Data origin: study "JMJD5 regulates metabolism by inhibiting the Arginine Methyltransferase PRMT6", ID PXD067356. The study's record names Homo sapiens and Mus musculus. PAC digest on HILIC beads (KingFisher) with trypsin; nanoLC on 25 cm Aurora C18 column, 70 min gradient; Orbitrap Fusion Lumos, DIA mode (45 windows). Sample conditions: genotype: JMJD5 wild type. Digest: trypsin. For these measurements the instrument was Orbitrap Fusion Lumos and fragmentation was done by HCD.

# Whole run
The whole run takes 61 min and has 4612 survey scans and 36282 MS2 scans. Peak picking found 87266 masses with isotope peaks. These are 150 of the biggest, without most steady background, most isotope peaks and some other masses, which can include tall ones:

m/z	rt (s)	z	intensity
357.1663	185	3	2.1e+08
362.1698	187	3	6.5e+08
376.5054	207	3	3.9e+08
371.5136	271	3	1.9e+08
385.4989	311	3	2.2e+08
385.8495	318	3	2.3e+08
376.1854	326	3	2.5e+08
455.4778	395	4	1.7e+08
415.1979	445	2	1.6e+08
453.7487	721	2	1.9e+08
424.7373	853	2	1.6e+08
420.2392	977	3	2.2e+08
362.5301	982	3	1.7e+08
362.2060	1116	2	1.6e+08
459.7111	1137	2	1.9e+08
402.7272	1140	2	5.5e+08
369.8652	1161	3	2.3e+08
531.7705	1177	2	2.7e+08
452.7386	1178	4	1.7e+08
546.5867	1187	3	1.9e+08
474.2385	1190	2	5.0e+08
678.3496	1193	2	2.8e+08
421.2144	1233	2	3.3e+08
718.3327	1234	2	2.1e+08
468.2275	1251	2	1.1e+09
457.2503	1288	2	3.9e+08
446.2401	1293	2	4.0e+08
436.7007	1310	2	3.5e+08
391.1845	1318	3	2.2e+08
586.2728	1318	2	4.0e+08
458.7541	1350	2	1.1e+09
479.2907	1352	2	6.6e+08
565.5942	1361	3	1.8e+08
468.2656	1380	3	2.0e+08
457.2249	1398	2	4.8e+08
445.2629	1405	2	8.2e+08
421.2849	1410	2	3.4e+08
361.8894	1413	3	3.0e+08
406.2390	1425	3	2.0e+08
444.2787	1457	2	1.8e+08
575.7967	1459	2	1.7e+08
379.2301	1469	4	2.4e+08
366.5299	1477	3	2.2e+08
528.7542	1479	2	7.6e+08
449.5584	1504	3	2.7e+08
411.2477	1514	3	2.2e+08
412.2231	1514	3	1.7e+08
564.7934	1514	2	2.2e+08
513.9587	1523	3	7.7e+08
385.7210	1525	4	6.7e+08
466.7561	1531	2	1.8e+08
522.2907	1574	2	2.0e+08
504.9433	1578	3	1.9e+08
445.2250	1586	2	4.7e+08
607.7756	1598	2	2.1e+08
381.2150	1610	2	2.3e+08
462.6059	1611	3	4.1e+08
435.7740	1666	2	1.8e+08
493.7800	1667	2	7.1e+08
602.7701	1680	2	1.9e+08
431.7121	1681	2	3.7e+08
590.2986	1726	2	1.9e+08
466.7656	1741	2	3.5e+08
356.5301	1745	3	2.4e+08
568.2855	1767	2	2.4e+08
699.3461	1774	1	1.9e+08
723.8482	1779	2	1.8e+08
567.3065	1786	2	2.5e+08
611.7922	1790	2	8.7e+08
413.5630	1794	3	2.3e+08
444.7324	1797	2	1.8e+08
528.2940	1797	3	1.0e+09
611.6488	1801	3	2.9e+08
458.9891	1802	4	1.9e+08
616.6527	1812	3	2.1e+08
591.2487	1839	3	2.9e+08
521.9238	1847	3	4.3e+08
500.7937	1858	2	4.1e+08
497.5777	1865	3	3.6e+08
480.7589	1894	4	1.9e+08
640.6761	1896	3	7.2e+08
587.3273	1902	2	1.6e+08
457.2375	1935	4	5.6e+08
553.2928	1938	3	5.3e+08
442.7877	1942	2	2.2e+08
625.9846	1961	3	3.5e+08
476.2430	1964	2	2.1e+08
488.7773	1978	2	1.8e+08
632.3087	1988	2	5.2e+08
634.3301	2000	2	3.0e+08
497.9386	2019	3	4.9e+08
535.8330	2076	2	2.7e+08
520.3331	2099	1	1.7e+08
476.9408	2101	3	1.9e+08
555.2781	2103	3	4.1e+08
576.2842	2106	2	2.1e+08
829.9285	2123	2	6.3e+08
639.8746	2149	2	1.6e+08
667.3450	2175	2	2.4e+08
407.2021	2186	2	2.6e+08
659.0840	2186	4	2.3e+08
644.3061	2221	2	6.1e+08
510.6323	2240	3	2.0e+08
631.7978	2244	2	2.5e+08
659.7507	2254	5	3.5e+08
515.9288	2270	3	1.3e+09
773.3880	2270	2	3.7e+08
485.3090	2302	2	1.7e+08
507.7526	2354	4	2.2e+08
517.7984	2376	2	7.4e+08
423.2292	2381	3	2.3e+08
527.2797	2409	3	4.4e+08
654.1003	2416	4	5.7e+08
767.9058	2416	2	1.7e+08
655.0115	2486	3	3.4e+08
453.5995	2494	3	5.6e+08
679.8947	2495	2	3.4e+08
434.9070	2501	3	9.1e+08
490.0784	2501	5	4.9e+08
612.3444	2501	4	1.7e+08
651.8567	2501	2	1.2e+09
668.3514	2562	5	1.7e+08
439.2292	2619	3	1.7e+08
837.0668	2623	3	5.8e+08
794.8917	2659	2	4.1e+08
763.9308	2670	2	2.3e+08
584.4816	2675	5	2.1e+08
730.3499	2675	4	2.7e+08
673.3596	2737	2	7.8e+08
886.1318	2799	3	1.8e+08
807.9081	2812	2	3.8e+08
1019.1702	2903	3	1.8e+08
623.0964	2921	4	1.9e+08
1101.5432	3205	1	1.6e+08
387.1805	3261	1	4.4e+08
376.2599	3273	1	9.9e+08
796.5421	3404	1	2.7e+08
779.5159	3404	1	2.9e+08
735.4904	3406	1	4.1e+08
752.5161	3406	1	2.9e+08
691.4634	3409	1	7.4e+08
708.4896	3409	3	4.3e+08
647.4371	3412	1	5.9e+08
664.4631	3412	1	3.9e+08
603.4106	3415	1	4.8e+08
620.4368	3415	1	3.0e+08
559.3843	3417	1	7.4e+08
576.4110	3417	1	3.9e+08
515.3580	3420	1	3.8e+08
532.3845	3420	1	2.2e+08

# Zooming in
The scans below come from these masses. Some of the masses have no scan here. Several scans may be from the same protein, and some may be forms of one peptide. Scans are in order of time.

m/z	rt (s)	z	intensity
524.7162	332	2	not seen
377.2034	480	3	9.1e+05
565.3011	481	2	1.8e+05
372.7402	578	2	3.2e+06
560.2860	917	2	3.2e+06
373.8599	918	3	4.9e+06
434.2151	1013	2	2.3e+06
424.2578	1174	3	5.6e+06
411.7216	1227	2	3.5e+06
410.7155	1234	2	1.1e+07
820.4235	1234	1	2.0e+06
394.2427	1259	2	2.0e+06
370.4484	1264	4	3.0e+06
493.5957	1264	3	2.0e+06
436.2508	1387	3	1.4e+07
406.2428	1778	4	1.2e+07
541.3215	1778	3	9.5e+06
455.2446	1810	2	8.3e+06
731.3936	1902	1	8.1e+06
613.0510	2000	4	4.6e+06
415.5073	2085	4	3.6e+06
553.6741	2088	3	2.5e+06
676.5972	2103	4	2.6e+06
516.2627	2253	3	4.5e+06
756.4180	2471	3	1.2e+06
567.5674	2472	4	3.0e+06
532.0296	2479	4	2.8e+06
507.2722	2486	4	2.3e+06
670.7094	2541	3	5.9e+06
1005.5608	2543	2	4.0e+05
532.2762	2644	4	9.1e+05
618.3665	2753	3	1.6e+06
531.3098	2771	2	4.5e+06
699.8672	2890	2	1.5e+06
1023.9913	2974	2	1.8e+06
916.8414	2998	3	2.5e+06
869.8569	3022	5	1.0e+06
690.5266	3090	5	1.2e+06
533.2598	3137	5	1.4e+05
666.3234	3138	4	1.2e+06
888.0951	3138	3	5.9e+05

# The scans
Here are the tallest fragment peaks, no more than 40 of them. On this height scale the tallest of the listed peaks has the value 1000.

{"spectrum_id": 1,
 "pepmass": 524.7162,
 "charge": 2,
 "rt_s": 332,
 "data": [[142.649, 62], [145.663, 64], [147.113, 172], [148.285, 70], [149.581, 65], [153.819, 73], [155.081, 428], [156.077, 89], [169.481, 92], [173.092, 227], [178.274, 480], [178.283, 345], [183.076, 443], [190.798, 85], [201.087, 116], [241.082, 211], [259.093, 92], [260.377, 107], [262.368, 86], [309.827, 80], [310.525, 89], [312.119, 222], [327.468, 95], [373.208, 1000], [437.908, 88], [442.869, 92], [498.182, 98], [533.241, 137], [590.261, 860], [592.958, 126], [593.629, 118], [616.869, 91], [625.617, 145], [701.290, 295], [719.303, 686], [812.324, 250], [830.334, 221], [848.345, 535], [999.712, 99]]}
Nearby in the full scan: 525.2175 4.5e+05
Putative peptide: EAEEGC(cam)PEK
Confidence: 99%
Ions assigned: y1 at 147.113, a2 at 173.092, b2-H2O at 183.076, b2 at 201.087, internal EE-H2O at 241.082, internal EE at 259.093, b3-H2O at 312.119, y3 at 373.208, b5-H2O at 498.182, y4 at 533.241, y5 at 590.261, y6-H2O at 701.290, y6 at 719.303, y7-H2O at 830.334, y7 at 848.345

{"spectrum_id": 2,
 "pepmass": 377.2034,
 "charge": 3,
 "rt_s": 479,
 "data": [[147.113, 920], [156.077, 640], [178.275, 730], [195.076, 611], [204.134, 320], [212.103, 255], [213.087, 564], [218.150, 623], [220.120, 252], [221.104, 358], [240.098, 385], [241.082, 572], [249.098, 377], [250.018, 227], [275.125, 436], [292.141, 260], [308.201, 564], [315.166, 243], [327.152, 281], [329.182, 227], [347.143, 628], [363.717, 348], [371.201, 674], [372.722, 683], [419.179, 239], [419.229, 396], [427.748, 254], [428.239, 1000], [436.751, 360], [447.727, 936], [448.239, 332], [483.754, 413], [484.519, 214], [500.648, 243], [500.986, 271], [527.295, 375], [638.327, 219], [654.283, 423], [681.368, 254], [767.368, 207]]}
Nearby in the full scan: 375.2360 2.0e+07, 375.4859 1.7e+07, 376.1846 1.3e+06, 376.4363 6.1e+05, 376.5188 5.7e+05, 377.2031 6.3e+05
Putative peptide: QEQERIQAK
Confidence: 99%
Ions assigned: y1 at 147.113, y2 at 218.150, b2-H2O at 240.098, b2-NH3 at 241.082, y5^2 at 308.201, b5-H2O^2 at 327.152, y3-NH3 at 329.182, y6-H2O^2 at 363.717, p-H2O^3 at 371.201, y6^2 at 372.722, y7-H2O^2 at 427.748, y7-NH3^2 at 428.239, y7^2 at 436.751, b7-H2O^2 at 447.727, internal QERI at 527.295, b5-NH3 at 654.283, b6-NH3 at 767.368

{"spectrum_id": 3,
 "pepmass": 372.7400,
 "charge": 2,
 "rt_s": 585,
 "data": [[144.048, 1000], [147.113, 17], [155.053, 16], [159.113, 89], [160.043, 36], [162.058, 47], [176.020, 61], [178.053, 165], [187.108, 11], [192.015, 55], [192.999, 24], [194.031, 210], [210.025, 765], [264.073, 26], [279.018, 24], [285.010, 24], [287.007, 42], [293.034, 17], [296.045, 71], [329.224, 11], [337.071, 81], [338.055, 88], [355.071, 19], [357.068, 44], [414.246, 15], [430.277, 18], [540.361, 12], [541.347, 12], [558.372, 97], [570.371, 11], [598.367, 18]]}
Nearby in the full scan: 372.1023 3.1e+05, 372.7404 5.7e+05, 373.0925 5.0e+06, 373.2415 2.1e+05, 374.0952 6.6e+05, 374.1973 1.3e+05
Putative peptide: SVARIAK
Confidence: 90%
Ions assigned: y1 at 147.113, a2 at 159.113, b2 at 187.108, y6^2 at 329.224, b4 at 414.246, y5-NH3 at 541.347, y5 at 558.372, a6 at 570.371, b6 at 598.367

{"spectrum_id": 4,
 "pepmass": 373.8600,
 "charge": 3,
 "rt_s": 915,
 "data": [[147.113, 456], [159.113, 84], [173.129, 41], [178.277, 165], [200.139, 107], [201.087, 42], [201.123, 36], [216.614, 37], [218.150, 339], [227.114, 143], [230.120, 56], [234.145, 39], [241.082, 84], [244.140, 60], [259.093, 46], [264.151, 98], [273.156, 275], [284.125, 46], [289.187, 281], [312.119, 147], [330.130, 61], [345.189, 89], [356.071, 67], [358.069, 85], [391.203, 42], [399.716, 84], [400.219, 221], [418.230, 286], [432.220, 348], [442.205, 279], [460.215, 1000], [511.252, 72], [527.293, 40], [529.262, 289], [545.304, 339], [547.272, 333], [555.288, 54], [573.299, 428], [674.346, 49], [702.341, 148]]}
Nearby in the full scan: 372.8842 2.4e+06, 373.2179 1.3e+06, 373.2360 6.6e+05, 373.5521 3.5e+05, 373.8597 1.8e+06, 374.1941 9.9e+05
Putative peptide: SRESLEEAAK
Confidence: 99%
Ions assigned: y1 at 147.113, y2-H2O at 200.139, internal EA at 201.087, y2-NH3 at 201.123, y2 at 218.150, b2-NH3 at 227.114, internal EE-H2O at 241.082, b2 at 244.140, internal EE at 259.093, y3 at 289.187, internal EEA-H2O at 312.119, internal EEA at 330.130, a3 at 345.189, y4-H2O at 400.219, y4 at 418.230, a4 at 432.220, b4-H2O at 442.205, b4 at 460.215, y5-H2O at 529.262, a5 at 545.304, y5 at 547.272, b5-H2O at 555.288, b5 at 573.299, a6 at 674.346, b6 at 702.341

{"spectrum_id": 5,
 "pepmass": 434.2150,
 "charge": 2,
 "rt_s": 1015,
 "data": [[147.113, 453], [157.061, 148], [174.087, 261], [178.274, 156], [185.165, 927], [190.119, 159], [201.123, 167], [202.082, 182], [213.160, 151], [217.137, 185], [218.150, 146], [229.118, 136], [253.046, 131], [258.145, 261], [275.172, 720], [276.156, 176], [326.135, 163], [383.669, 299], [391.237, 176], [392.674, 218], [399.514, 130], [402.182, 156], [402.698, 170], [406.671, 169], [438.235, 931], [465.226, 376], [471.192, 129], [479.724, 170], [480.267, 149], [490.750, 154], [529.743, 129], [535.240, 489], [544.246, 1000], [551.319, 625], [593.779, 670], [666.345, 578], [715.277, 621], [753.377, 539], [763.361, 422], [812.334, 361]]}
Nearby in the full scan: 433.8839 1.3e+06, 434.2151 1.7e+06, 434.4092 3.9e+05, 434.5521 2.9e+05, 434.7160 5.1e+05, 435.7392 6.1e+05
Putative peptide: NSDLYGAK
Confidence: 99%
Ions assigned: y1 at 147.113, a2 at 174.087, y2-NH3 at 201.123, b2 at 202.082, y2 at 218.150, y3-NH3 at 258.145, y3 at 275.172, y4 at 438.235, y5 at 551.319, y6 at 666.345, y7 at 753.377

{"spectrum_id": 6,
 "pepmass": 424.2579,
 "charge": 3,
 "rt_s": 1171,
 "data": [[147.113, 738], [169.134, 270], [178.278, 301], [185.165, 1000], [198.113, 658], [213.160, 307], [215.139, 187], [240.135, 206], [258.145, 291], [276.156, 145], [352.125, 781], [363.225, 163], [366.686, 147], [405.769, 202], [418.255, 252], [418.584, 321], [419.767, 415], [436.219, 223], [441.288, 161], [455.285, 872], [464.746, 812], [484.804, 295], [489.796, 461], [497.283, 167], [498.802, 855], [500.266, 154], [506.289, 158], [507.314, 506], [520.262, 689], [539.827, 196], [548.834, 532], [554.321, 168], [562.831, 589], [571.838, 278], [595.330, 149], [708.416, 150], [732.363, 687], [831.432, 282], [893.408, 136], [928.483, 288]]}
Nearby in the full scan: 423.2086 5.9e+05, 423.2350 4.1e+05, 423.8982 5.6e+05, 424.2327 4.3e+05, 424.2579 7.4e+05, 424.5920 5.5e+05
Putative peptide: RAREVLLASQK
Confidence: 99%
Ions assigned: y1 at 147.113, y2-NH3 at 258.145, b6^2 at 363.225, p-H2O^3 at 418.255, p-NH3^3 at 418.584, b7^2 at 419.767, b8^2 at 455.285, b9-H2O^2 at 489.796, b9^2 at 498.802, y10-H2O^2 at 548.834, b10-NH3^2 at 554.321, b10^2 at 562.831, b5-NH3 at 595.330, b6-NH3 at 708.416

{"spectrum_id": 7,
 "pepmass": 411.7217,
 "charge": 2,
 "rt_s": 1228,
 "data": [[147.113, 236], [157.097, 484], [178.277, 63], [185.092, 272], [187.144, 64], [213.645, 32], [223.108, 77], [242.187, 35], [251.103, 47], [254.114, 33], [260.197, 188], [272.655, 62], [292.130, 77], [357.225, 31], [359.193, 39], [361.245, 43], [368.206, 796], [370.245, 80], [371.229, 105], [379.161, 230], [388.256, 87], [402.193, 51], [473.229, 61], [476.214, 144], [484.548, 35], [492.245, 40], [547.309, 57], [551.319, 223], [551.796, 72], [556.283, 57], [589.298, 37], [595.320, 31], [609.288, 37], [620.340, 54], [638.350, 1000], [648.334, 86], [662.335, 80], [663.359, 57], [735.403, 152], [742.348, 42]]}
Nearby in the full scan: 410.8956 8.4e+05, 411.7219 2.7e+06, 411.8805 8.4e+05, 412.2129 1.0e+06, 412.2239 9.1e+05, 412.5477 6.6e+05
Putative peptide: SPSYQIK
Confidence: 99%
Ions assigned: y1 at 147.113, a2 at 157.097, b2 at 185.092, internal SY-CO at 223.108, y2-H2O at 242.187, internal SY at 251.103, b3-H2O at 254.114, y2 at 260.197, internal YQ at 292.130, y6^2 at 368.206, y3-H2O at 370.245, y3-NH3 at 371.229, internal SYQ at 379.161, y3 at 388.256, internal PSYQ at 476.214, internal SYQI at 492.245, y4 at 551.319, internal PSYQI at 589.298, y5-H2O at 620.340, y5 at 638.350, y6 at 735.403

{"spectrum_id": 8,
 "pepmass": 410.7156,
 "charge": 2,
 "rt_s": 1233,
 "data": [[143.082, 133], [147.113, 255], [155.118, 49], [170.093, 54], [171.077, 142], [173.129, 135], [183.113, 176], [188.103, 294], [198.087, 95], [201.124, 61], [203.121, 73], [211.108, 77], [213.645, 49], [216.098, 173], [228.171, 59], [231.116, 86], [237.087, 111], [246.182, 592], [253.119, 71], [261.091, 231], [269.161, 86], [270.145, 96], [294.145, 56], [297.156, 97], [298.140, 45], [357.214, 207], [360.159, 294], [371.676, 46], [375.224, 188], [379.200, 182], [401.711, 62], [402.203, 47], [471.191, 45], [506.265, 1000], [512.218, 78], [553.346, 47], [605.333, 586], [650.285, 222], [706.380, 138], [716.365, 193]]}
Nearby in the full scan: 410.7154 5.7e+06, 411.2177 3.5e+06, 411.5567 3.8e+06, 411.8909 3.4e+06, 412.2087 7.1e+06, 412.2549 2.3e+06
Putative peptide: NTVMEVK
Confidence: 99%
Ions assigned: y1 at 147.113, internal TV-CO at 173.129, internal TV-H2O at 183.113, a2 at 188.103, b2-H2O at 198.087, internal TV at 201.124, internal VM-CO at 203.121, b2 at 216.098, y2-H2O at 228.171, internal VM at 231.116, y2 at 246.182, internal ME at 261.091, b3-H2O at 297.156, b3-NH3 at 298.140, y3-H2O at 357.214, internal VME at 360.159, y3 at 375.224, p-H2O^2 at 401.711, p-NH3^2 at 402.203, y4 at 506.265, y5 at 605.333, y6 at 706.380

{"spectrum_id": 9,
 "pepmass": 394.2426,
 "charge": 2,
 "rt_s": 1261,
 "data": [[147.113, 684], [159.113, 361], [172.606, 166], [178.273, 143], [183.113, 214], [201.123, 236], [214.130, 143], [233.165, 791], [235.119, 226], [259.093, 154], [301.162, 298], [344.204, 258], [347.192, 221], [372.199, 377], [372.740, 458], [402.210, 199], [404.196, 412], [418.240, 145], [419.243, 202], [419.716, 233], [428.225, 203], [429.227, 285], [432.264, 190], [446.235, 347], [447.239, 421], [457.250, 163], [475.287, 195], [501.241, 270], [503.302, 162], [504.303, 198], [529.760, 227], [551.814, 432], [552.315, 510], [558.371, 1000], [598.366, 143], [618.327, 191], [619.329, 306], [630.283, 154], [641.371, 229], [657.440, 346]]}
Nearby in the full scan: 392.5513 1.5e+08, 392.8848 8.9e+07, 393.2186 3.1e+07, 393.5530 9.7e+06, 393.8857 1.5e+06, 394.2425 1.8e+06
Against scan 3, this peptide measures about 43.01 Da heavier. Shared peaks include scan 3's y1 and y5. Moved by the same mass: that scan's b4 to 457.250, b6 to 641.371.
Putative peptide: (carb)-SVARIAK
Confidence: 75%
Ions assigned: y1 at 147.113, y2-NH3 at 201.123, b4 at 457.250, y5 at 558.371, b6 at 641.371, y6 at 657.440

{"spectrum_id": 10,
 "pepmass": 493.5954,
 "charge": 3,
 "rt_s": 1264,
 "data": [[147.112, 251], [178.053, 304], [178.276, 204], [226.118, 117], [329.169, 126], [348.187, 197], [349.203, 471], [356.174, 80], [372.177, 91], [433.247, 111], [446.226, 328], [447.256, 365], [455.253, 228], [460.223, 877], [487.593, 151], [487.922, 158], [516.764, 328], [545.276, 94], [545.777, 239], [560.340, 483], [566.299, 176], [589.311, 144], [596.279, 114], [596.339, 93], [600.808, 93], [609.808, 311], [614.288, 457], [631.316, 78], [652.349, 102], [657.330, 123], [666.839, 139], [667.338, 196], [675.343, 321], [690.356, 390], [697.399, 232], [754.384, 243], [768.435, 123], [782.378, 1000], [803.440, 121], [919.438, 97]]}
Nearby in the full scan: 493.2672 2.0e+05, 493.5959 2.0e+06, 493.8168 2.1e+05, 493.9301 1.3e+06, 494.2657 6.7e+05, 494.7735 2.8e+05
Putative peptide: DARSPSPAHIVSNK
Confidence: 99%
Ions assigned: y1 at 147.112, y3 at 348.187, y6^2 at 349.203, b7^2 at 356.174, y8^2 at 433.247, y4 at 447.256, y13^3 at 455.253, b9^2 at 460.223, p-H2O^3 at 487.593, p-NH3^3 at 487.922, b10^2 at 516.764, y5 at 560.340, b11^2 at 566.299, b6-H2O at 596.279, b12-H2O^2 at 600.808, b12^2 at 609.808, b6 at 614.288, b13^2 at 666.839, b13^2 iso1 at 667.338, y6 at 697.399, a8 at 754.384, y7 at 768.435, b8 at 782.378, b9 at 919.438

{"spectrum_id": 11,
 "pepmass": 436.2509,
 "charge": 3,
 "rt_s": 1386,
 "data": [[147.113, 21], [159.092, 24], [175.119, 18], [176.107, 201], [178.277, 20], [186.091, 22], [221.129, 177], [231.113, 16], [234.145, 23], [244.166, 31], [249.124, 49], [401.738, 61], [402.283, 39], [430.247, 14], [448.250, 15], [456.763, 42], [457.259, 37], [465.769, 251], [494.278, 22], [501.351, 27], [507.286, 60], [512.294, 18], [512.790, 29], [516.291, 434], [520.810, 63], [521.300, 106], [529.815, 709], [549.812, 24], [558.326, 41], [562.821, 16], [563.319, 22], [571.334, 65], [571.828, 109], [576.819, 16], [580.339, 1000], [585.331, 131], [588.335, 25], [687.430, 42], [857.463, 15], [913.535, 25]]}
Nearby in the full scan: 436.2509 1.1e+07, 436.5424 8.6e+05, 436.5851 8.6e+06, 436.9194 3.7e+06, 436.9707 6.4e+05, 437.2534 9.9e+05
Putative peptide: FTQSRWVVRK
Confidence: 99%
Ions assigned: y1 at 147.113, imm(W) at 159.092, a2 at 221.129, b2-H2O at 231.113, b2 at 249.124, y3 at 402.283, p-H2O^3 at 430.247, y4 at 501.351, y8-H2O^2 at 520.810, y8-NH3^2 at 521.300, y8^2 at 529.815, y9-H2O^2 at 571.334, y9-NH3^2 at 571.828, y9^2 at 580.339, y5 at 687.430, y7-NH3 at 913.535

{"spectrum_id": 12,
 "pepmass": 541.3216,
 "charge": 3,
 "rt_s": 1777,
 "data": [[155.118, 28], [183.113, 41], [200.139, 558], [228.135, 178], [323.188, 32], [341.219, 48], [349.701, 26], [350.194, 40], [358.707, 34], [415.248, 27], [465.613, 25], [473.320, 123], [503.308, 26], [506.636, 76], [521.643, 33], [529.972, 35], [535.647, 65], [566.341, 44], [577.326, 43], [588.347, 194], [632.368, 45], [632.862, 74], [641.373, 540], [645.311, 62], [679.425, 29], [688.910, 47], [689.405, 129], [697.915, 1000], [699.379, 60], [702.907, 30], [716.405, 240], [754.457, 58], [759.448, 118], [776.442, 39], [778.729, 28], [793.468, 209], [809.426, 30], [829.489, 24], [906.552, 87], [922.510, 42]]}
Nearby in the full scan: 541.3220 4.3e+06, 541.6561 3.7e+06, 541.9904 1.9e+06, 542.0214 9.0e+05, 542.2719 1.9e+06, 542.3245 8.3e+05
Putative peptide: NILPRGAAIQDGRLK
Confidence: 99%
Ions assigned: a2 at 200.139, b2 at 228.135, b3 at 341.219, y6-H2O^2 at 349.701, y6-NH3^2 at 350.194, y6^2 at 358.707, y7^2 at 415.248, y13^3 at 465.613, y4 at 473.320, y14^3 at 503.308, p-NH3^3 at 535.647, internal PRGAAI at 566.341, y5 at 588.347, y12-H2O^2 at 632.368, y12-NH3^2 at 632.862, y12^2 at 641.373, y13-H2O^2 at 688.910, y13-NH3^2 at 689.405, y13^2 at 697.915, y6-NH3 at 699.379, y6 at 716.405, y14^2 at 754.457, b8-NH3 at 776.442, b8 at 793.468, y7 at 829.489, b9 at 906.552

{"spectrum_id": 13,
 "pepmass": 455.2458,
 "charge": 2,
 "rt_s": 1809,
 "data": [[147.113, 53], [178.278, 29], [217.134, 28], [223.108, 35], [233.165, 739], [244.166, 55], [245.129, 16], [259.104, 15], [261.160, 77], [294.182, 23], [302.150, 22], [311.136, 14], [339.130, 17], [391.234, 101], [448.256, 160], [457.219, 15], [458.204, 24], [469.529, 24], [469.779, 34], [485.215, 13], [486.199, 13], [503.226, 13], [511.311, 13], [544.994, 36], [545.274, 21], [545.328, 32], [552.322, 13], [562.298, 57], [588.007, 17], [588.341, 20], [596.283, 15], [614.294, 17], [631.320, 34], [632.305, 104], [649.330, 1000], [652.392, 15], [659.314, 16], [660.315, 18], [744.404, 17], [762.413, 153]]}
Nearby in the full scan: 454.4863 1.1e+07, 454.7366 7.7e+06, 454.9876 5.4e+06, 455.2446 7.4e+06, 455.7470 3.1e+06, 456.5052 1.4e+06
Putative peptide: FISNGPFK
Confidence: 99%
Ions assigned: y1 at 147.113, internal PF-CO at 217.134, a2 at 233.165, internal PF at 245.129, internal SNG at 259.104, b2 at 261.160, y2 at 294.182, internal GPF at 302.150, y3 at 391.234, y4 at 448.256, y5-NH3 at 545.274, y5 at 562.298, y6-H2O at 631.320, y6-NH3 at 632.305, y6 at 649.330, y7-H2O at 744.404, y7 at 762.413

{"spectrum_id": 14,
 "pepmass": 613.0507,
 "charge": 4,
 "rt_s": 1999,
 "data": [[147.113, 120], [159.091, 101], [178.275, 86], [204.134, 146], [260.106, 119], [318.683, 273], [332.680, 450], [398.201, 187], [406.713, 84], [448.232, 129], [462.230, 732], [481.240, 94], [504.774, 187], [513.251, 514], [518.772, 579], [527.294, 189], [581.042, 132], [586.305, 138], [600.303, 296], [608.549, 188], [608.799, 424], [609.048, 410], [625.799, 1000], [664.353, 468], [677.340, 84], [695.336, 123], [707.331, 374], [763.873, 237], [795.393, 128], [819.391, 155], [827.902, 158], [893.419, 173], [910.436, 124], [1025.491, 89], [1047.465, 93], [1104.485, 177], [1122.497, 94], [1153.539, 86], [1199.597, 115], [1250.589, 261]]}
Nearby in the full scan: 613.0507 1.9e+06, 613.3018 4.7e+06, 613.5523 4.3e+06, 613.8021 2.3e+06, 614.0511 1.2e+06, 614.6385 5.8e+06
Putative peptide: ERQLHMQLYPGWSARDNYGK
Confidence: 99%
Ions assigned: y1 at 147.113, imm(W) at 159.091, y2 at 204.134, internal MQ at 260.106, b5^2 at 332.680, b6^2 at 398.201, b7^2 at 462.230, y4 at 481.240, b8^2 at 518.772, b4 at 527.294, b9^2 at 600.303, p-H2O^4 at 608.549, p-NH3^4 at 608.799, p-NH3^4 iso1 at 609.048, y11^2 at 625.799, b5 at 664.353, b11^2 at 677.340, y12^2 at 707.331, y13^2 at 763.873, b6 at 795.393, y14-NH3^2 at 819.391, y14^2 at 827.902, y15^2 at 893.419, y8 at 910.436, y10 at 1153.539, b9 at 1199.597, y11 at 1250.589

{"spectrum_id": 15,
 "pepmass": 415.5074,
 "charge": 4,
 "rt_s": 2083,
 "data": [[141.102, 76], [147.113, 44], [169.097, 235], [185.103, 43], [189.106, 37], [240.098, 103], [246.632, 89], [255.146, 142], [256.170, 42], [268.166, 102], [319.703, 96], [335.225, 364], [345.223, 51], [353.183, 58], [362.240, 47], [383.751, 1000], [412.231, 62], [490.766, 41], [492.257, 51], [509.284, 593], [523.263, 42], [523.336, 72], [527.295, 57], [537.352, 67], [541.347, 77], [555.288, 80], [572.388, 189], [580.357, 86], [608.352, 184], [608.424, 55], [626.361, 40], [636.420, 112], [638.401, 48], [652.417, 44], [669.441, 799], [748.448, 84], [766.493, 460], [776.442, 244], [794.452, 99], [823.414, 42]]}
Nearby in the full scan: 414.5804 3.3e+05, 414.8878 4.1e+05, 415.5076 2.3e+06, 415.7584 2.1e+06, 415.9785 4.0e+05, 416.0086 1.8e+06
Putative peptide: EQLRVPAVPPGVRIK
Confidence: 99%
Ions assigned: internal PA-CO at 141.102, y1 at 147.113, internal PA at 169.097, b2-H2O at 240.098, b4-H2O^2 at 255.146, y7^3 at 256.170, internal VPA at 268.166, y6^2 at 335.225, y10^3 at 345.223, b3-H2O at 353.183, y7^2 at 383.751, b4-H2O at 509.284, internal PGVRI at 523.336, b4 at 527.295, y5 at 572.388, b5-H2O at 608.352, b5 at 626.361, y6-NH3 at 652.417, y6 at 669.441, b14-NH3^2 at 748.448, y7 at 766.493, b7-H2O at 776.442, b7 at 794.452

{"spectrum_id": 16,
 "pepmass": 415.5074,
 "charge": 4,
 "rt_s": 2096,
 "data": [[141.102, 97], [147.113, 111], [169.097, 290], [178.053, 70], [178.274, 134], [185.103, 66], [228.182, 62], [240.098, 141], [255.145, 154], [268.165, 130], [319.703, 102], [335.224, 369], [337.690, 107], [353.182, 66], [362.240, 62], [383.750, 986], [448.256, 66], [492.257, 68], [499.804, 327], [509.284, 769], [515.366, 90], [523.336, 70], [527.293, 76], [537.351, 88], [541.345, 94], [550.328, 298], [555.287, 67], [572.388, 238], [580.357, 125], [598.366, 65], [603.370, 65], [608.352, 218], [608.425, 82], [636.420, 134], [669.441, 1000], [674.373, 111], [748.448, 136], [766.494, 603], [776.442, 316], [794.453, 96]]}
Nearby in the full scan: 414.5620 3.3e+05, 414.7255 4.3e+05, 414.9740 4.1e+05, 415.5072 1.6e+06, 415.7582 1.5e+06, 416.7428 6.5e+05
The same precursor as scan 15 and at about the same time. The peaks in common include that scan's b4, b7, y1, y5, y6, y6^2, y7 and y7^2.
Putative peptide: EQLRVPAVPPGVRIK
Confidence: 99%
Ions assigned: internal PA-CO at 141.102, y1 at 147.113, internal PA at 169.097, b2-H2O at 240.098, b4-H2O^2 at 255.145, internal VPA at 268.165, y6^2 at 335.224, b3-H2O at 353.182, y7^2 at 383.750, b4-H2O at 509.284, y4 at 515.366, internal PGVRI at 523.336, b4 at 527.293, y5 at 572.388, b5-H2O at 608.352, y6 at 669.441, b14-NH3^2 at 748.448, y7 at 766.494, b7-H2O at 776.442, b7 at 794.453

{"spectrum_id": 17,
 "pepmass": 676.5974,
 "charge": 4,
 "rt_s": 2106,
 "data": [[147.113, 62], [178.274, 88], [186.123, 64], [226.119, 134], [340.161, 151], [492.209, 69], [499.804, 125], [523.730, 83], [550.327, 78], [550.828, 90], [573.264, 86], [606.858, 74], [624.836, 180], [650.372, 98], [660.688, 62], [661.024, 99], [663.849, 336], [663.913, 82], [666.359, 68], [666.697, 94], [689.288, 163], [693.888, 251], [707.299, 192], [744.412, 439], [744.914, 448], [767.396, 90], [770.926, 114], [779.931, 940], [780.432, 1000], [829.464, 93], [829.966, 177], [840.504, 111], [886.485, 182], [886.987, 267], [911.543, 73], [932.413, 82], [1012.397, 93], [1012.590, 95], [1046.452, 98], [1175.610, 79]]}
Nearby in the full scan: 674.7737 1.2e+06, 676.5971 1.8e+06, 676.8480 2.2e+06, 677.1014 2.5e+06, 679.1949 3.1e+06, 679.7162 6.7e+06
Putative peptide: FSEQGGTPQNVATSSSLTAHLRSLSK
Confidence: 99%
Ions assigned: y1 at 147.113, internal PQ at 226.119, internal PQN at 340.161, b4 at 492.209, y11^2 at 606.858, y12^2 at 650.372, y19^3 at 666.359, y19^3 iso1 at 666.697, b7-H2O at 689.288, y13^2 at 693.888, b7 at 707.299, y14^2 at 744.412, y14^2 iso1 at 744.914, y15-H2O^2 at 770.926, y15^2 at 779.931, y15^2 iso1 at 780.432, y16^2 at 829.464, y16^2 iso1 at 829.966, y7 at 840.504, y17^2 at 886.485, y17^2 iso1 at 886.987, y8 at 911.543, b9 at 932.413, y9 at 1012.590, b10 at 1046.452

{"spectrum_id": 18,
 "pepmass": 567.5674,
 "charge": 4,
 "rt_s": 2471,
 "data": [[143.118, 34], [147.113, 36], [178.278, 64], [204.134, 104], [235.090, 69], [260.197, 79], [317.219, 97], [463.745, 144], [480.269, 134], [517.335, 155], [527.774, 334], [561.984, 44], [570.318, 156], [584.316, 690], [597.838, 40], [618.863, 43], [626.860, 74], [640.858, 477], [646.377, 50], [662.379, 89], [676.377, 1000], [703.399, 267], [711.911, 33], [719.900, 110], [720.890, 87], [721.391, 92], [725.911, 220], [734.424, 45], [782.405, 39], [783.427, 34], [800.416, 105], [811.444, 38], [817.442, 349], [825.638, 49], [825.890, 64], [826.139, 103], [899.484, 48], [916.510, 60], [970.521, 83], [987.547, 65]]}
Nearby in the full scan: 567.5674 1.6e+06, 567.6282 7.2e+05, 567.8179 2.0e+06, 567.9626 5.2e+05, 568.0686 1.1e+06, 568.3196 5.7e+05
Putative peptide: DGRLRVNDQLIAVNGESLLGK
Confidence: 99%
Ions assigned: y1 at 147.113, y2 at 204.134, y3 at 317.219, b8^2 at 463.745, y5 at 517.335, b9^2 at 527.774, b10^2 at 584.316, b11^2 at 640.858, y6 at 646.377, b12^2 at 676.377, y7 at 703.399, y14-H2O^2 at 719.900, b13^2 at 725.911, y8-NH3 at 800.416, y8 at 817.442, y9-NH3 at 899.484, y9 at 916.510, y10-NH3 at 970.521, y10 at 987.547

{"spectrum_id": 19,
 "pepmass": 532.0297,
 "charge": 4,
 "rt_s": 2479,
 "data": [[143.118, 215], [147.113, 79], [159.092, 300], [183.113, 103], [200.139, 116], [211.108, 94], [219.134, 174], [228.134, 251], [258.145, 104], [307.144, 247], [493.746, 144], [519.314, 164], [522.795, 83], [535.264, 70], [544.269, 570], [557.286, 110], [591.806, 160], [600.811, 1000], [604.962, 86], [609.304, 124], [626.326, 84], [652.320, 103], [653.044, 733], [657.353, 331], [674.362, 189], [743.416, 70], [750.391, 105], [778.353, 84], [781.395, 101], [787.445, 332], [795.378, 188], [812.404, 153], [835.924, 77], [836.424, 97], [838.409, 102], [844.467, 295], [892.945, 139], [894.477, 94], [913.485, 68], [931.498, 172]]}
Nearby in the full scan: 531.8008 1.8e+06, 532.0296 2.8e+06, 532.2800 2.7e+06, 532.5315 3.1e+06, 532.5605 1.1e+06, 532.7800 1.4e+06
Putative peptide: LNLNGNWLLTASRDHLC(cam)K
Confidence: 99%
Ions assigned: y1 at 147.113, imm(W) at 159.092, a2 at 200.139, b2-NH3 at 211.108, b2 at 228.134, y2 at 307.144, y8^2 at 493.746, y9-H2O^2 at 535.264, y9^2 at 544.269, y4 at 557.286, y10-H2O^2 at 591.806, y10^2 at 600.811, b6-NH3 at 609.304, b6 at 626.326, y11^2 at 657.353, y12^2 at 750.391, b7-NH3 at 795.378, b7 at 812.404, y14^2 at 835.924, y14^2 iso1 at 836.424, y15^2 at 892.945

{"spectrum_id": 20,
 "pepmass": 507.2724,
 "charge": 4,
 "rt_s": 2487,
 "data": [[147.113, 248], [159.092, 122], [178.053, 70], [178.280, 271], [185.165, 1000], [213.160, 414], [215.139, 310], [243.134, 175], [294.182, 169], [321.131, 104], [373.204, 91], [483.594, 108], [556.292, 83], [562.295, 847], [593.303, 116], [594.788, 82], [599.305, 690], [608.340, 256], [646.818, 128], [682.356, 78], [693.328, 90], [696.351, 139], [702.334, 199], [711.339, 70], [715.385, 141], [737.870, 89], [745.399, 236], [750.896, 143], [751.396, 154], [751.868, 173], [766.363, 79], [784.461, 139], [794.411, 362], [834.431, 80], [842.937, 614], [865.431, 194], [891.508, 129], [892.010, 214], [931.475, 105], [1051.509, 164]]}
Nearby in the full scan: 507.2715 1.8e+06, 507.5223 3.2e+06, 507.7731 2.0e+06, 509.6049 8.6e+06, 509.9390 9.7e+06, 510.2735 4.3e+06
Putative peptide: VLEPSGWRAVWHTNVFK
Confidence: 99%
Ions assigned: y1 at 147.113, imm(W) at 159.092, a2 at 185.165, b2 at 213.160, internal LE-CO at 215.139, internal LE at 243.134, y2 at 294.182, y6^2 at 373.204, y14^3 at 562.295, y5 at 608.340, y6 at 745.399, y12^2 at 750.896, y12^2 iso1 at 751.396, y13^2 at 794.411, y14-NH3^2 at 834.431, y14^2 at 842.937, y7 at 931.475

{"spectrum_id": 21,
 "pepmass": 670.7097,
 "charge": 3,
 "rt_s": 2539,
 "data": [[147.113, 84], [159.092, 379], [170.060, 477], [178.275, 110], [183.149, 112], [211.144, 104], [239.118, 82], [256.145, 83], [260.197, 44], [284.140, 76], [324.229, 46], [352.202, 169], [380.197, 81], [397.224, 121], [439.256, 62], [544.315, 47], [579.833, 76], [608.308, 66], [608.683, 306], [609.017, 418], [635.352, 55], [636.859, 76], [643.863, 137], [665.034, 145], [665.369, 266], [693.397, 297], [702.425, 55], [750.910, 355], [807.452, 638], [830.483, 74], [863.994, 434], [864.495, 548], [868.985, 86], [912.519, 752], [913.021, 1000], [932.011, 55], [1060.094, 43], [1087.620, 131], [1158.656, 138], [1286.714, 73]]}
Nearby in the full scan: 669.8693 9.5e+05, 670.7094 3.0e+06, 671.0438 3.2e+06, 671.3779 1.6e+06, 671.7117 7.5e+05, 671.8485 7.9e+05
Putative peptide: WPLLDVQAGSLQSRQALK
Confidence: 99%
Ions assigned: y1 at 147.113, imm(W) at 159.092, internal PL-CO at 183.149, internal PL at 211.144, a2 at 256.145, y2 at 260.197, b2 at 284.140, internal PLL at 324.229, b3 at 397.224, internal PLLD at 439.256, y10^2 at 544.315, y11^2 at 579.833, y17^3 at 608.683, y17^3 iso1 at 609.017, y12-NH3^2 at 635.352, y12^2 at 643.863, p-NH3^3 at 665.034, p-NH3^3 iso1 at 665.369, y13^2 at 693.397, y6 at 702.425, y14^2 at 750.910, y15^2 at 807.452, y7 at 830.483, y16^2 at 863.994, y16^2 iso1 at 864.495, y17^2 at 912.519, y17^2 iso1 at 913.021, y10 at 1087.620, y11 at 1158.656, y12 at 1286.714

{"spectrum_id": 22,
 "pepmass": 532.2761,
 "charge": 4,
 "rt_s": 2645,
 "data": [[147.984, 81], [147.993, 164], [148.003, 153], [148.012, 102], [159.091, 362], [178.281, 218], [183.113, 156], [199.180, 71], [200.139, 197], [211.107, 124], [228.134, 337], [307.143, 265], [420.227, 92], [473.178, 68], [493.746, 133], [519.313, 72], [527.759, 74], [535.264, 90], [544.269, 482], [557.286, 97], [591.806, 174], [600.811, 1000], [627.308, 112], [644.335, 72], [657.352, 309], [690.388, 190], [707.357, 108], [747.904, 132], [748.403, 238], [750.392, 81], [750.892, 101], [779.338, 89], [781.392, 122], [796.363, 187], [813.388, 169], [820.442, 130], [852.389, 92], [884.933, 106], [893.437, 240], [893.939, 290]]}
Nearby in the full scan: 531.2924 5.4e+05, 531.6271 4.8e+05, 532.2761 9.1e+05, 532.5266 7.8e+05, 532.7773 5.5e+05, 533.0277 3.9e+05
Relative to scan 19, the neutral mass is about 0.99 Da heavier. Recurring here: scan 19's b2, y2, y4, y8^2, y9^2, y10^2, y11^2 and y12^2. Moved by the same mass, divided by the ion's charge: that scan's b6 to 627.308, b7 to 813.388, y15^2 to 893.437.
Putative peptide: LNLN(deam)GNWLLTASRDHLC(cam)K
Confidence: 90%
Competing matches: LNLNGN(deam)WLLTASRDHLC(cam)K, 5%
Ions assigned (first sequence): imm(W) at 159.091, a2 at 200.139, b2-NH3 at 211.107, b2 at 228.134, y2 at 307.143, y3 at 420.227, internal N(deam)GNW at 473.178, y8^2 at 493.746, y9-H2O^2 at 535.264, y9^2 at 544.269, y4 at 557.286, y10-H2O^2 at 591.806, y10^2 at 600.811, b6 at 627.308, y11^2 at 657.352, y12^2 at 750.392, y12^2 iso1 at 750.892, b7-NH3 at 796.363, b7 at 813.388, y15-NH3^2 at 884.933, y15^2 at 893.437, y15^2 iso1 at 893.939

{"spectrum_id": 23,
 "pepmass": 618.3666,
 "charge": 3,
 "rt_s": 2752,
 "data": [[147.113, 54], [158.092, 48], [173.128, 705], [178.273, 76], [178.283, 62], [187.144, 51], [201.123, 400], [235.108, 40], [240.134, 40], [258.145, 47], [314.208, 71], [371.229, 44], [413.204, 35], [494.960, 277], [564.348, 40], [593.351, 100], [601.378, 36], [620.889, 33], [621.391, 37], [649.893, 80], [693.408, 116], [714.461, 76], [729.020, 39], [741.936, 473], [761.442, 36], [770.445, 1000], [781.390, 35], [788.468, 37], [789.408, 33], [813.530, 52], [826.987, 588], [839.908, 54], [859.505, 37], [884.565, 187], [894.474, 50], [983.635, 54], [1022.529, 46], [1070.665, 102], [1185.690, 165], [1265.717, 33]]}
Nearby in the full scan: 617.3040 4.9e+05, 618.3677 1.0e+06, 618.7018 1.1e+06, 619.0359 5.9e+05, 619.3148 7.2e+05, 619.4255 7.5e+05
Putative peptide: SLLGPSIDSVAVLRGIQK
Confidence: 99%
Ions assigned: y1 at 147.113, a2 at 173.128, b2 at 201.123, y2-NH3 at 258.145, b3 at 314.208, b4 at 371.229, internal PSID at 413.204, y11^2 at 593.351, y5 at 601.378, y12^2 at 649.893, y13^2 at 693.408, y6 at 714.461, y14^2 at 741.936, y15-H2O^2 at 761.442, y15^2 at 770.445, y7 at 813.530, y16^2 at 826.987, y8 at 884.565, y9 at 983.635, y10 at 1070.665, y11 at 1185.690

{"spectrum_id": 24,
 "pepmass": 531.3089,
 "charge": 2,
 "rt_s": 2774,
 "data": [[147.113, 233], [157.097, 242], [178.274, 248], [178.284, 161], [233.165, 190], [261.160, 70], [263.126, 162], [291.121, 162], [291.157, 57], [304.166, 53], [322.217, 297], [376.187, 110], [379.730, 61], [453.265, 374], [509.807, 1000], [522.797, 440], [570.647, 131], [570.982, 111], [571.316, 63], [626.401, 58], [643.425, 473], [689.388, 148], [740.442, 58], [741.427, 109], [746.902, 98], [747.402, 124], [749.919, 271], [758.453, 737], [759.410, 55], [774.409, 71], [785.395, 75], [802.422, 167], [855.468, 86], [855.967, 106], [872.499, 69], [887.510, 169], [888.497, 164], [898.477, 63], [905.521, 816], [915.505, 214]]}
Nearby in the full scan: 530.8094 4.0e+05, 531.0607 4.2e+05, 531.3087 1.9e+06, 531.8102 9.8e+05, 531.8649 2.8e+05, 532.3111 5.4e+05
Putative peptide: (carb)-LFDIRNLK
Confidence: 85%
Ions assigned: y1 at 147.113, b1 at 157.097, b2 at 304.166, y5^2 at 322.217, internal FDI at 376.187, y6^2 at 379.730, y7^2 at 453.265, p-NH3^2 at 522.797, y5-NH3 at 626.401, y5 at 643.425, y6-H2O at 740.442, y6-NH3 at 741.427, y6 at 758.453, b6-NH3 at 785.395, b6 at 802.422, y7-H2O at 887.510, y7-NH3 at 888.497, b7-NH3 at 898.477, y7 at 905.521, b7 at 915.505

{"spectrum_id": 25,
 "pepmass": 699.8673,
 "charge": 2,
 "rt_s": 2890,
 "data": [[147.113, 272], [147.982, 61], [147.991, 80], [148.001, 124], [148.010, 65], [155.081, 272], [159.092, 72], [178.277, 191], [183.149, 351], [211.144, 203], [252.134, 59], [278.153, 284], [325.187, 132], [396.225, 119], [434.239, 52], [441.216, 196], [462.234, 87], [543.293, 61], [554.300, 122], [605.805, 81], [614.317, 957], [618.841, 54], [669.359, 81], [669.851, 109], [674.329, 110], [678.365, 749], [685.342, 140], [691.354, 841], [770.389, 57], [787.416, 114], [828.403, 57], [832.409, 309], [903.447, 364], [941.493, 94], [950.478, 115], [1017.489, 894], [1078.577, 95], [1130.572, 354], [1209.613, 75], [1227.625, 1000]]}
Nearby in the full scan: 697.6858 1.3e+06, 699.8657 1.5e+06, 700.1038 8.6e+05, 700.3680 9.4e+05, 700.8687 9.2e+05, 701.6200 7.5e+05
Putative peptide: (carb)-KPLNAFMLYMK
Confidence: 90%
Ions assigned: y1 at 147.113, internal PL-CO at 183.149, internal PL at 211.144, b2-NH3 at 252.134, y2 at 278.153, internal PLN at 325.187, internal PLNA at 396.225, y3 at 441.216, internal PLNAF at 543.293, y4 at 554.300, y10-NH3^2 at 605.805, y10^2 at 614.317, internal PLNAFM at 674.329, y5 at 685.342, p-NH3^2 at 691.354, b7-NH3 at 828.403, y6 at 832.409, y7 at 903.447, b8-NH3 at 941.493, y8 at 1017.489, y9 at 1130.572, y10 at 1227.625

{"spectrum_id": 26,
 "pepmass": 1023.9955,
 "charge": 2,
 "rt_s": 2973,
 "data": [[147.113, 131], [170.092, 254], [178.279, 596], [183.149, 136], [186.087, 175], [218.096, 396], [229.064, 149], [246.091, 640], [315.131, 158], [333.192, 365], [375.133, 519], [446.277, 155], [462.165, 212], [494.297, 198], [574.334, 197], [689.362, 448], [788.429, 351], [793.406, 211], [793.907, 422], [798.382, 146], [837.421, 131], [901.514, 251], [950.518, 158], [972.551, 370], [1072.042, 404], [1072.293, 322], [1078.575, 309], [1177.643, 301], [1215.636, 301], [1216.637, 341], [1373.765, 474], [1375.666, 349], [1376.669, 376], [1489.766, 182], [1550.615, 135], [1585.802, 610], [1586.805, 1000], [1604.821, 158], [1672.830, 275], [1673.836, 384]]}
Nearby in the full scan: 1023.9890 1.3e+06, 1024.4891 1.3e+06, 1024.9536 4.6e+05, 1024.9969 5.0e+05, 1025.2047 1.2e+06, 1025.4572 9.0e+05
Putative peptide: ANEEDDPVVQEIDVYLAK
Confidence: 90%
Ions assigned: y1 at 147.113, b2 at 186.087, b3 at 315.131, y4 at 494.297, y14-H2O^2 at 793.406, y14-NH3^2 at 793.907, y8 at 950.518, y9 at 1078.575, y10 at 1177.643, y12 at 1373.765, y14-H2O at 1585.802, y14-NH3 at 1586.805

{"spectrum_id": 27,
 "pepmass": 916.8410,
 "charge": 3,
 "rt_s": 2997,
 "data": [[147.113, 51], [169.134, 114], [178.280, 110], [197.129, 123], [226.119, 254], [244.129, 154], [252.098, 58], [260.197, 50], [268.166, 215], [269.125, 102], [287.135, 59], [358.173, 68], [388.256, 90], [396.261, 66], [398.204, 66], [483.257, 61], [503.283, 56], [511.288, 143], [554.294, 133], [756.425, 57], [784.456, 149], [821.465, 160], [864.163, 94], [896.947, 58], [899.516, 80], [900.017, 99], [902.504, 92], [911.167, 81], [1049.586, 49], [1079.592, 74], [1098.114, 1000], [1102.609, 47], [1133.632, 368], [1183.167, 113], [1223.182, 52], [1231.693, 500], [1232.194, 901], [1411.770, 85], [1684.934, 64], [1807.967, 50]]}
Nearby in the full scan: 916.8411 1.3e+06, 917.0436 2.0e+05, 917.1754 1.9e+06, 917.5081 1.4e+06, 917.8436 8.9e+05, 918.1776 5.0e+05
Putative peptide: (carb)-DKPVAPSNVLSMAQLRTLPLADQIK
Confidence: 85%
Ions assigned: y1 at 147.113, internal PV-CO at 169.134, internal PV at 197.129, y2 at 260.197, internal PVA at 268.166, b2-H2O at 269.125, b2 at 287.135, y3 at 388.256, internal KPVA at 396.261, internal PSNV at 398.204, b4 at 483.257, y4 at 503.283, internal PSNVL at 511.288, b5 at 554.294, y7 at 784.456, y23^3 at 821.465, y24^3 at 864.163, y16^2 at 899.516, y16^2 iso1 at 900.017, p-NH3^3 at 911.167, y19^2 at 1049.586, b20-NH3^2 at 1079.592, y20^2 at 1098.114, y21^2 at 1133.632, y22^2 at 1183.167, y23-NH3^2 at 1223.182, y23^2 at 1231.693, y23^2 iso1 at 1232.194, y15 at 1684.934

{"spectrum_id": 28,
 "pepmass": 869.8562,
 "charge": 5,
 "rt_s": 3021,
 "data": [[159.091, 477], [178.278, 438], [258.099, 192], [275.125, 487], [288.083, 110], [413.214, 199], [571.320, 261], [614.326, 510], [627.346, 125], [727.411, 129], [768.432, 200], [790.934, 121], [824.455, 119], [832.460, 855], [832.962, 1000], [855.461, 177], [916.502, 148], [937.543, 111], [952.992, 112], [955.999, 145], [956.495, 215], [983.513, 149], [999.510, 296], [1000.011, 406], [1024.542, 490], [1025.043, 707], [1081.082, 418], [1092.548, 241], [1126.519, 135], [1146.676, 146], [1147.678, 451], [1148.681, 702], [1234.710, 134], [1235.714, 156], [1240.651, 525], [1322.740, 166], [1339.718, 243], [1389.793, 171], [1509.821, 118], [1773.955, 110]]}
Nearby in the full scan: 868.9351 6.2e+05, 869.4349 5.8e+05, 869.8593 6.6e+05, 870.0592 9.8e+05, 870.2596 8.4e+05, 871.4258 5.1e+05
Putative peptide: HHPNALNLQLRQLQPASELWSSDGAAGLVGSLQEVTIHEK at M+1
Confidence: 90%
Ions assigned: imm(W) at 159.091, b2 at 275.125, y3 at 413.214, y5 at 627.346, b13^2 at 768.432, y15^2 at 790.934, b14^2 at 832.460, b14^2 iso1 at 832.962, y7 at 855.461, b16^2 at 916.502, y19^2 at 955.999, y19^2 iso1 at 956.495, y8 at 983.513, y20^2 at 999.510, y20^2 iso1 at 1000.011, b18^2 at 1024.542, b18^2 iso1 at 1025.043, b19^2 at 1081.082, y21^2 at 1092.548, y11 at 1240.651, y12 at 1339.718, y14 at 1509.821

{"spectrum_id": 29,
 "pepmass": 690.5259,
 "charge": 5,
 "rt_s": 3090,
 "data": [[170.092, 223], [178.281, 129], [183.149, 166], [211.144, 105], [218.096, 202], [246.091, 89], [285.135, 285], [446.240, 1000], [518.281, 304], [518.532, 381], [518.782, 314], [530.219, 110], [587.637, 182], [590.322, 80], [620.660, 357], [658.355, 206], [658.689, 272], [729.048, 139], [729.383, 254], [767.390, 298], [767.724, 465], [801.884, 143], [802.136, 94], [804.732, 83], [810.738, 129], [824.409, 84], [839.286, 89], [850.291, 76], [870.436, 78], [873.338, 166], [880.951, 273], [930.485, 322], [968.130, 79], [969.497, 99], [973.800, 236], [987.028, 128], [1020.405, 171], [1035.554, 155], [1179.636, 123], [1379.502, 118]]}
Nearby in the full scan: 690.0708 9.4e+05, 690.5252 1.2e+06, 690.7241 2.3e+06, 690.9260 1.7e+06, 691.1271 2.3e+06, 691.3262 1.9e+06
Putative peptide: NMFHPMDFEDDPLVLNEIREDLRVEC(cam)SK
Confidence: 90%
Ions assigned: internal PL-CO at 183.149, internal PL at 211.144, a2 at 218.096, b2 at 246.091, internal FH at 285.135, y7^2 at 446.240, b4 at 530.219, y14^3 at 587.637, y15^3 at 620.660, y16^3 at 658.355, y16^3 iso1 at 658.689, y18^3 at 729.048, y18^3 iso1 at 729.383, y12^2 at 767.390, y13^2 at 824.409, b7 at 873.338, y14^2 at 880.951, y15^2 at 930.485, y24^3 at 973.800, y16^2 at 987.028, b8 at 1020.405, y17^2 at 1035.554, b11 at 1379.502

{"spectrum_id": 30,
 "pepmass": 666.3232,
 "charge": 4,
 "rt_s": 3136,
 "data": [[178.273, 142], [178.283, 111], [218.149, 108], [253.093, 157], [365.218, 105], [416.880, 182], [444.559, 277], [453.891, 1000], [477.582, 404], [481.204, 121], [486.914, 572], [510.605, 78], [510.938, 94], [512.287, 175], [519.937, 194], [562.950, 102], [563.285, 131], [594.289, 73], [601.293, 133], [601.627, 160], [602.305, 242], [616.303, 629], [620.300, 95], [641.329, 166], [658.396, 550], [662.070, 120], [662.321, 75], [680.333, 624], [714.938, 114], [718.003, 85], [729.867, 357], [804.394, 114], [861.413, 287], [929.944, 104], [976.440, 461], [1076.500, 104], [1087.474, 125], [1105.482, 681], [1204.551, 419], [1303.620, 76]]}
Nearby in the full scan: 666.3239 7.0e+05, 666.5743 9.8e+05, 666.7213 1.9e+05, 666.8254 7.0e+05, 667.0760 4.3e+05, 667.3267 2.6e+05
Putative peptide: HDLDLIC(cam)RAHQVVEDGYEFFAK
Confidence: 99%
Ions assigned: y2 at 218.149, b2 at 253.093, y3 at 365.218, b11^3 at 453.891, b4 at 481.204, b12^3 at 486.914, y4 at 512.287, b13^3 at 519.937, b14^3 at 562.950, b14^3 iso1 at 563.285, b5 at 594.289, b15^3 at 601.293, b15^3 iso1 at 601.627, b10^2 at 616.303, b16^3 at 620.300, y5 at 641.329, p-NH3^4 at 662.070, p-NH3^4 iso1 at 662.321, b11^2 at 680.333, b12^2 at 729.867, y6 at 804.394, y7 at 861.413, b16^2 at 929.944, y8 at 976.440, y9-H2O at 1087.474, y9 at 1105.482, y10 at 1204.551, y11 at 1303.620

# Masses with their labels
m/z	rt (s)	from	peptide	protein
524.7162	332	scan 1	EAEEGC(cam)PEK	HTATSF1
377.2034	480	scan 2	QEQERIQAK	PARD3
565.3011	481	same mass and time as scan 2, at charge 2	QEQERIQAK	PARD3
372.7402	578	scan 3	SVARIAK	RPL7A
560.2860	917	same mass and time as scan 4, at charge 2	SRESLEEAAK	TCF7L2
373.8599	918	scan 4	SRESLEEAAK	TCF7L2
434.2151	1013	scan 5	NSDLYGAK	SHCBP1
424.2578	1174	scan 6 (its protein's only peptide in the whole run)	RAREVLLASQK	MRPS16 (rests on one peptide)
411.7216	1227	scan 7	SPSYQIK	ANAPC1
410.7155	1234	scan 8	NTVMEVK	WDR33
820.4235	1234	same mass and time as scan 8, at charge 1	NTVMEVK	WDR33
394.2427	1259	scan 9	(carb)-SVARIAK (uncertain)	RPL7A, if the peptide is right
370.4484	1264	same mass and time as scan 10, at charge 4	DARSPSPAHIVSNK	TCF7L2
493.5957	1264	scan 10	DARSPSPAHIVSNK	TCF7L2
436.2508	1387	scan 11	FTQSRWVVRK	POLR3E
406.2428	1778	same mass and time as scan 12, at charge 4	NILPRGAAIQDGRLK	PARD3
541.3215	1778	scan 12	NILPRGAAIQDGRLK	PARD3
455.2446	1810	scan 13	FISNGPFK	CDH11
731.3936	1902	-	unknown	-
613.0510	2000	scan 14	ERQLHMQLYPGWSARDNYGK	TCF7L2 (or a close relative)
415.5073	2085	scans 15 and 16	EQLRVPAVPPGVRIK	POLR3E
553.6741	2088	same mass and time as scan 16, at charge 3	EQLRVPAVPPGVRIK	POLR3E
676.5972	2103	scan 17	FSEQGGTPQNVATSSSLTAHLRSLSK	ANAPC1
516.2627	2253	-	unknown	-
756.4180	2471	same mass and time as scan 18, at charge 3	DGRLRVNDQLIAVNGESLLGK	PARD3
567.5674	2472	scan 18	DGRLRVNDQLIAVNGESLLGK	PARD3
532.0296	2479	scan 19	LNLNGNWLLTASRDHLC(cam)K	WDR33
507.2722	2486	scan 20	VLEPSGWRAVWHTNVFK	SHCBP1
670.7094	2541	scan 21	WPLLDVQAGSLQSRQALK	TCF7L2
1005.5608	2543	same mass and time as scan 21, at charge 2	WPLLDVQAGSLQSRQALK	TCF7L2
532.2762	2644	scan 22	LNLN(deam)GNWLLTASRDHLC(cam)K (site uncertain)	WDR33
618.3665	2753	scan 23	SLLGPSIDSVAVLRGIQK	POLR3E
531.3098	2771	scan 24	(carb)-LFDIRNLK	WDR33
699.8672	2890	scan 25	(carb)-KPLNAFMLYMK	TCF7L2 (or a close relative)
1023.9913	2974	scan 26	ANEEDDPVVQEIDVYLAK	POLR3E
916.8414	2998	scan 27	(carb)-DKPVAPSNVLSMAQLRTLPLADQIK	POLR3E
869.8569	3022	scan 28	HHPNALNLQLRQLQPASELWSSDGAAGLVGSLQEVTIHEK at M+1	ANAPC1
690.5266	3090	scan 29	NMFHPMDFEDDPLVLNEIREDLRVEC(cam)SK	HTATSF1
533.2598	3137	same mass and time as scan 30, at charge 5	HDLDLIC(cam)RAHQVVEDGYEFFAK	PPP1CA (or a close relative)
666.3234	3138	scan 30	HDLDLIC(cam)RAHQVVEDGYEFFAK	PPP1CA (or a close relative)
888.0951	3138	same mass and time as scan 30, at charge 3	HDLDLIC(cam)RAHQVVEDGYEFFAK	PPP1CA (or a close relative)

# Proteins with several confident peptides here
- Scans 1 and 29: 2 peptides of 17S U2 SnRNP complex component HTATSF1 (HTATSF1, O43719). These scans cover residues 270-297 and 457-465 of its 755 residues.
- Scans 2, 12 and 18: 3 peptides of Partitioning defective 3 homolog (PARD3, Q8TEW0). These scans cover residues 492-506, 633-653 and 1058-1066 of its 1356 residues.
- Scans 4, 10, 14, 21 and 25: 5 peptides of Transcription factor 7-like 2 (TCF7L2, Q9NQB0). These scans cover residues 79-88, 156-187, 352-362 and 406-425 of its 619 residues. 2 of the peptides could also come from a close relative.
- Scans 5 and 20: 2 peptides of SHC SH2 domain-binding protein 1 (SHCBP1, Q8NEM2). These scans cover residues 109-125 and 481-488 of its 672 residues.
- Scans 7, 17 and 28: 3 peptides of Anaphase-promoting complex subunit 1 (ANAPC1, Q9H1A4). These scans cover residues 30-69, 285-310 and 1347-1353 of its 1944 residues.
- Scans 8, 19, 22 and 24: 3 peptides of pre-mRNA 3' end processing protein WDR33 (WDR33, Q9C0J8). These scans cover residues 289-321 of its 1336 residues.
- Scans 11, 15, 16, 23, 26 and 27: 5 peptides of DNA-directed RNA polymerase III subunit RPC5 (POLR3E, Q9NVU0). These scans cover residues 2-19, 259-283, 299-316, 360-369 and 484-498 of its 708 residues.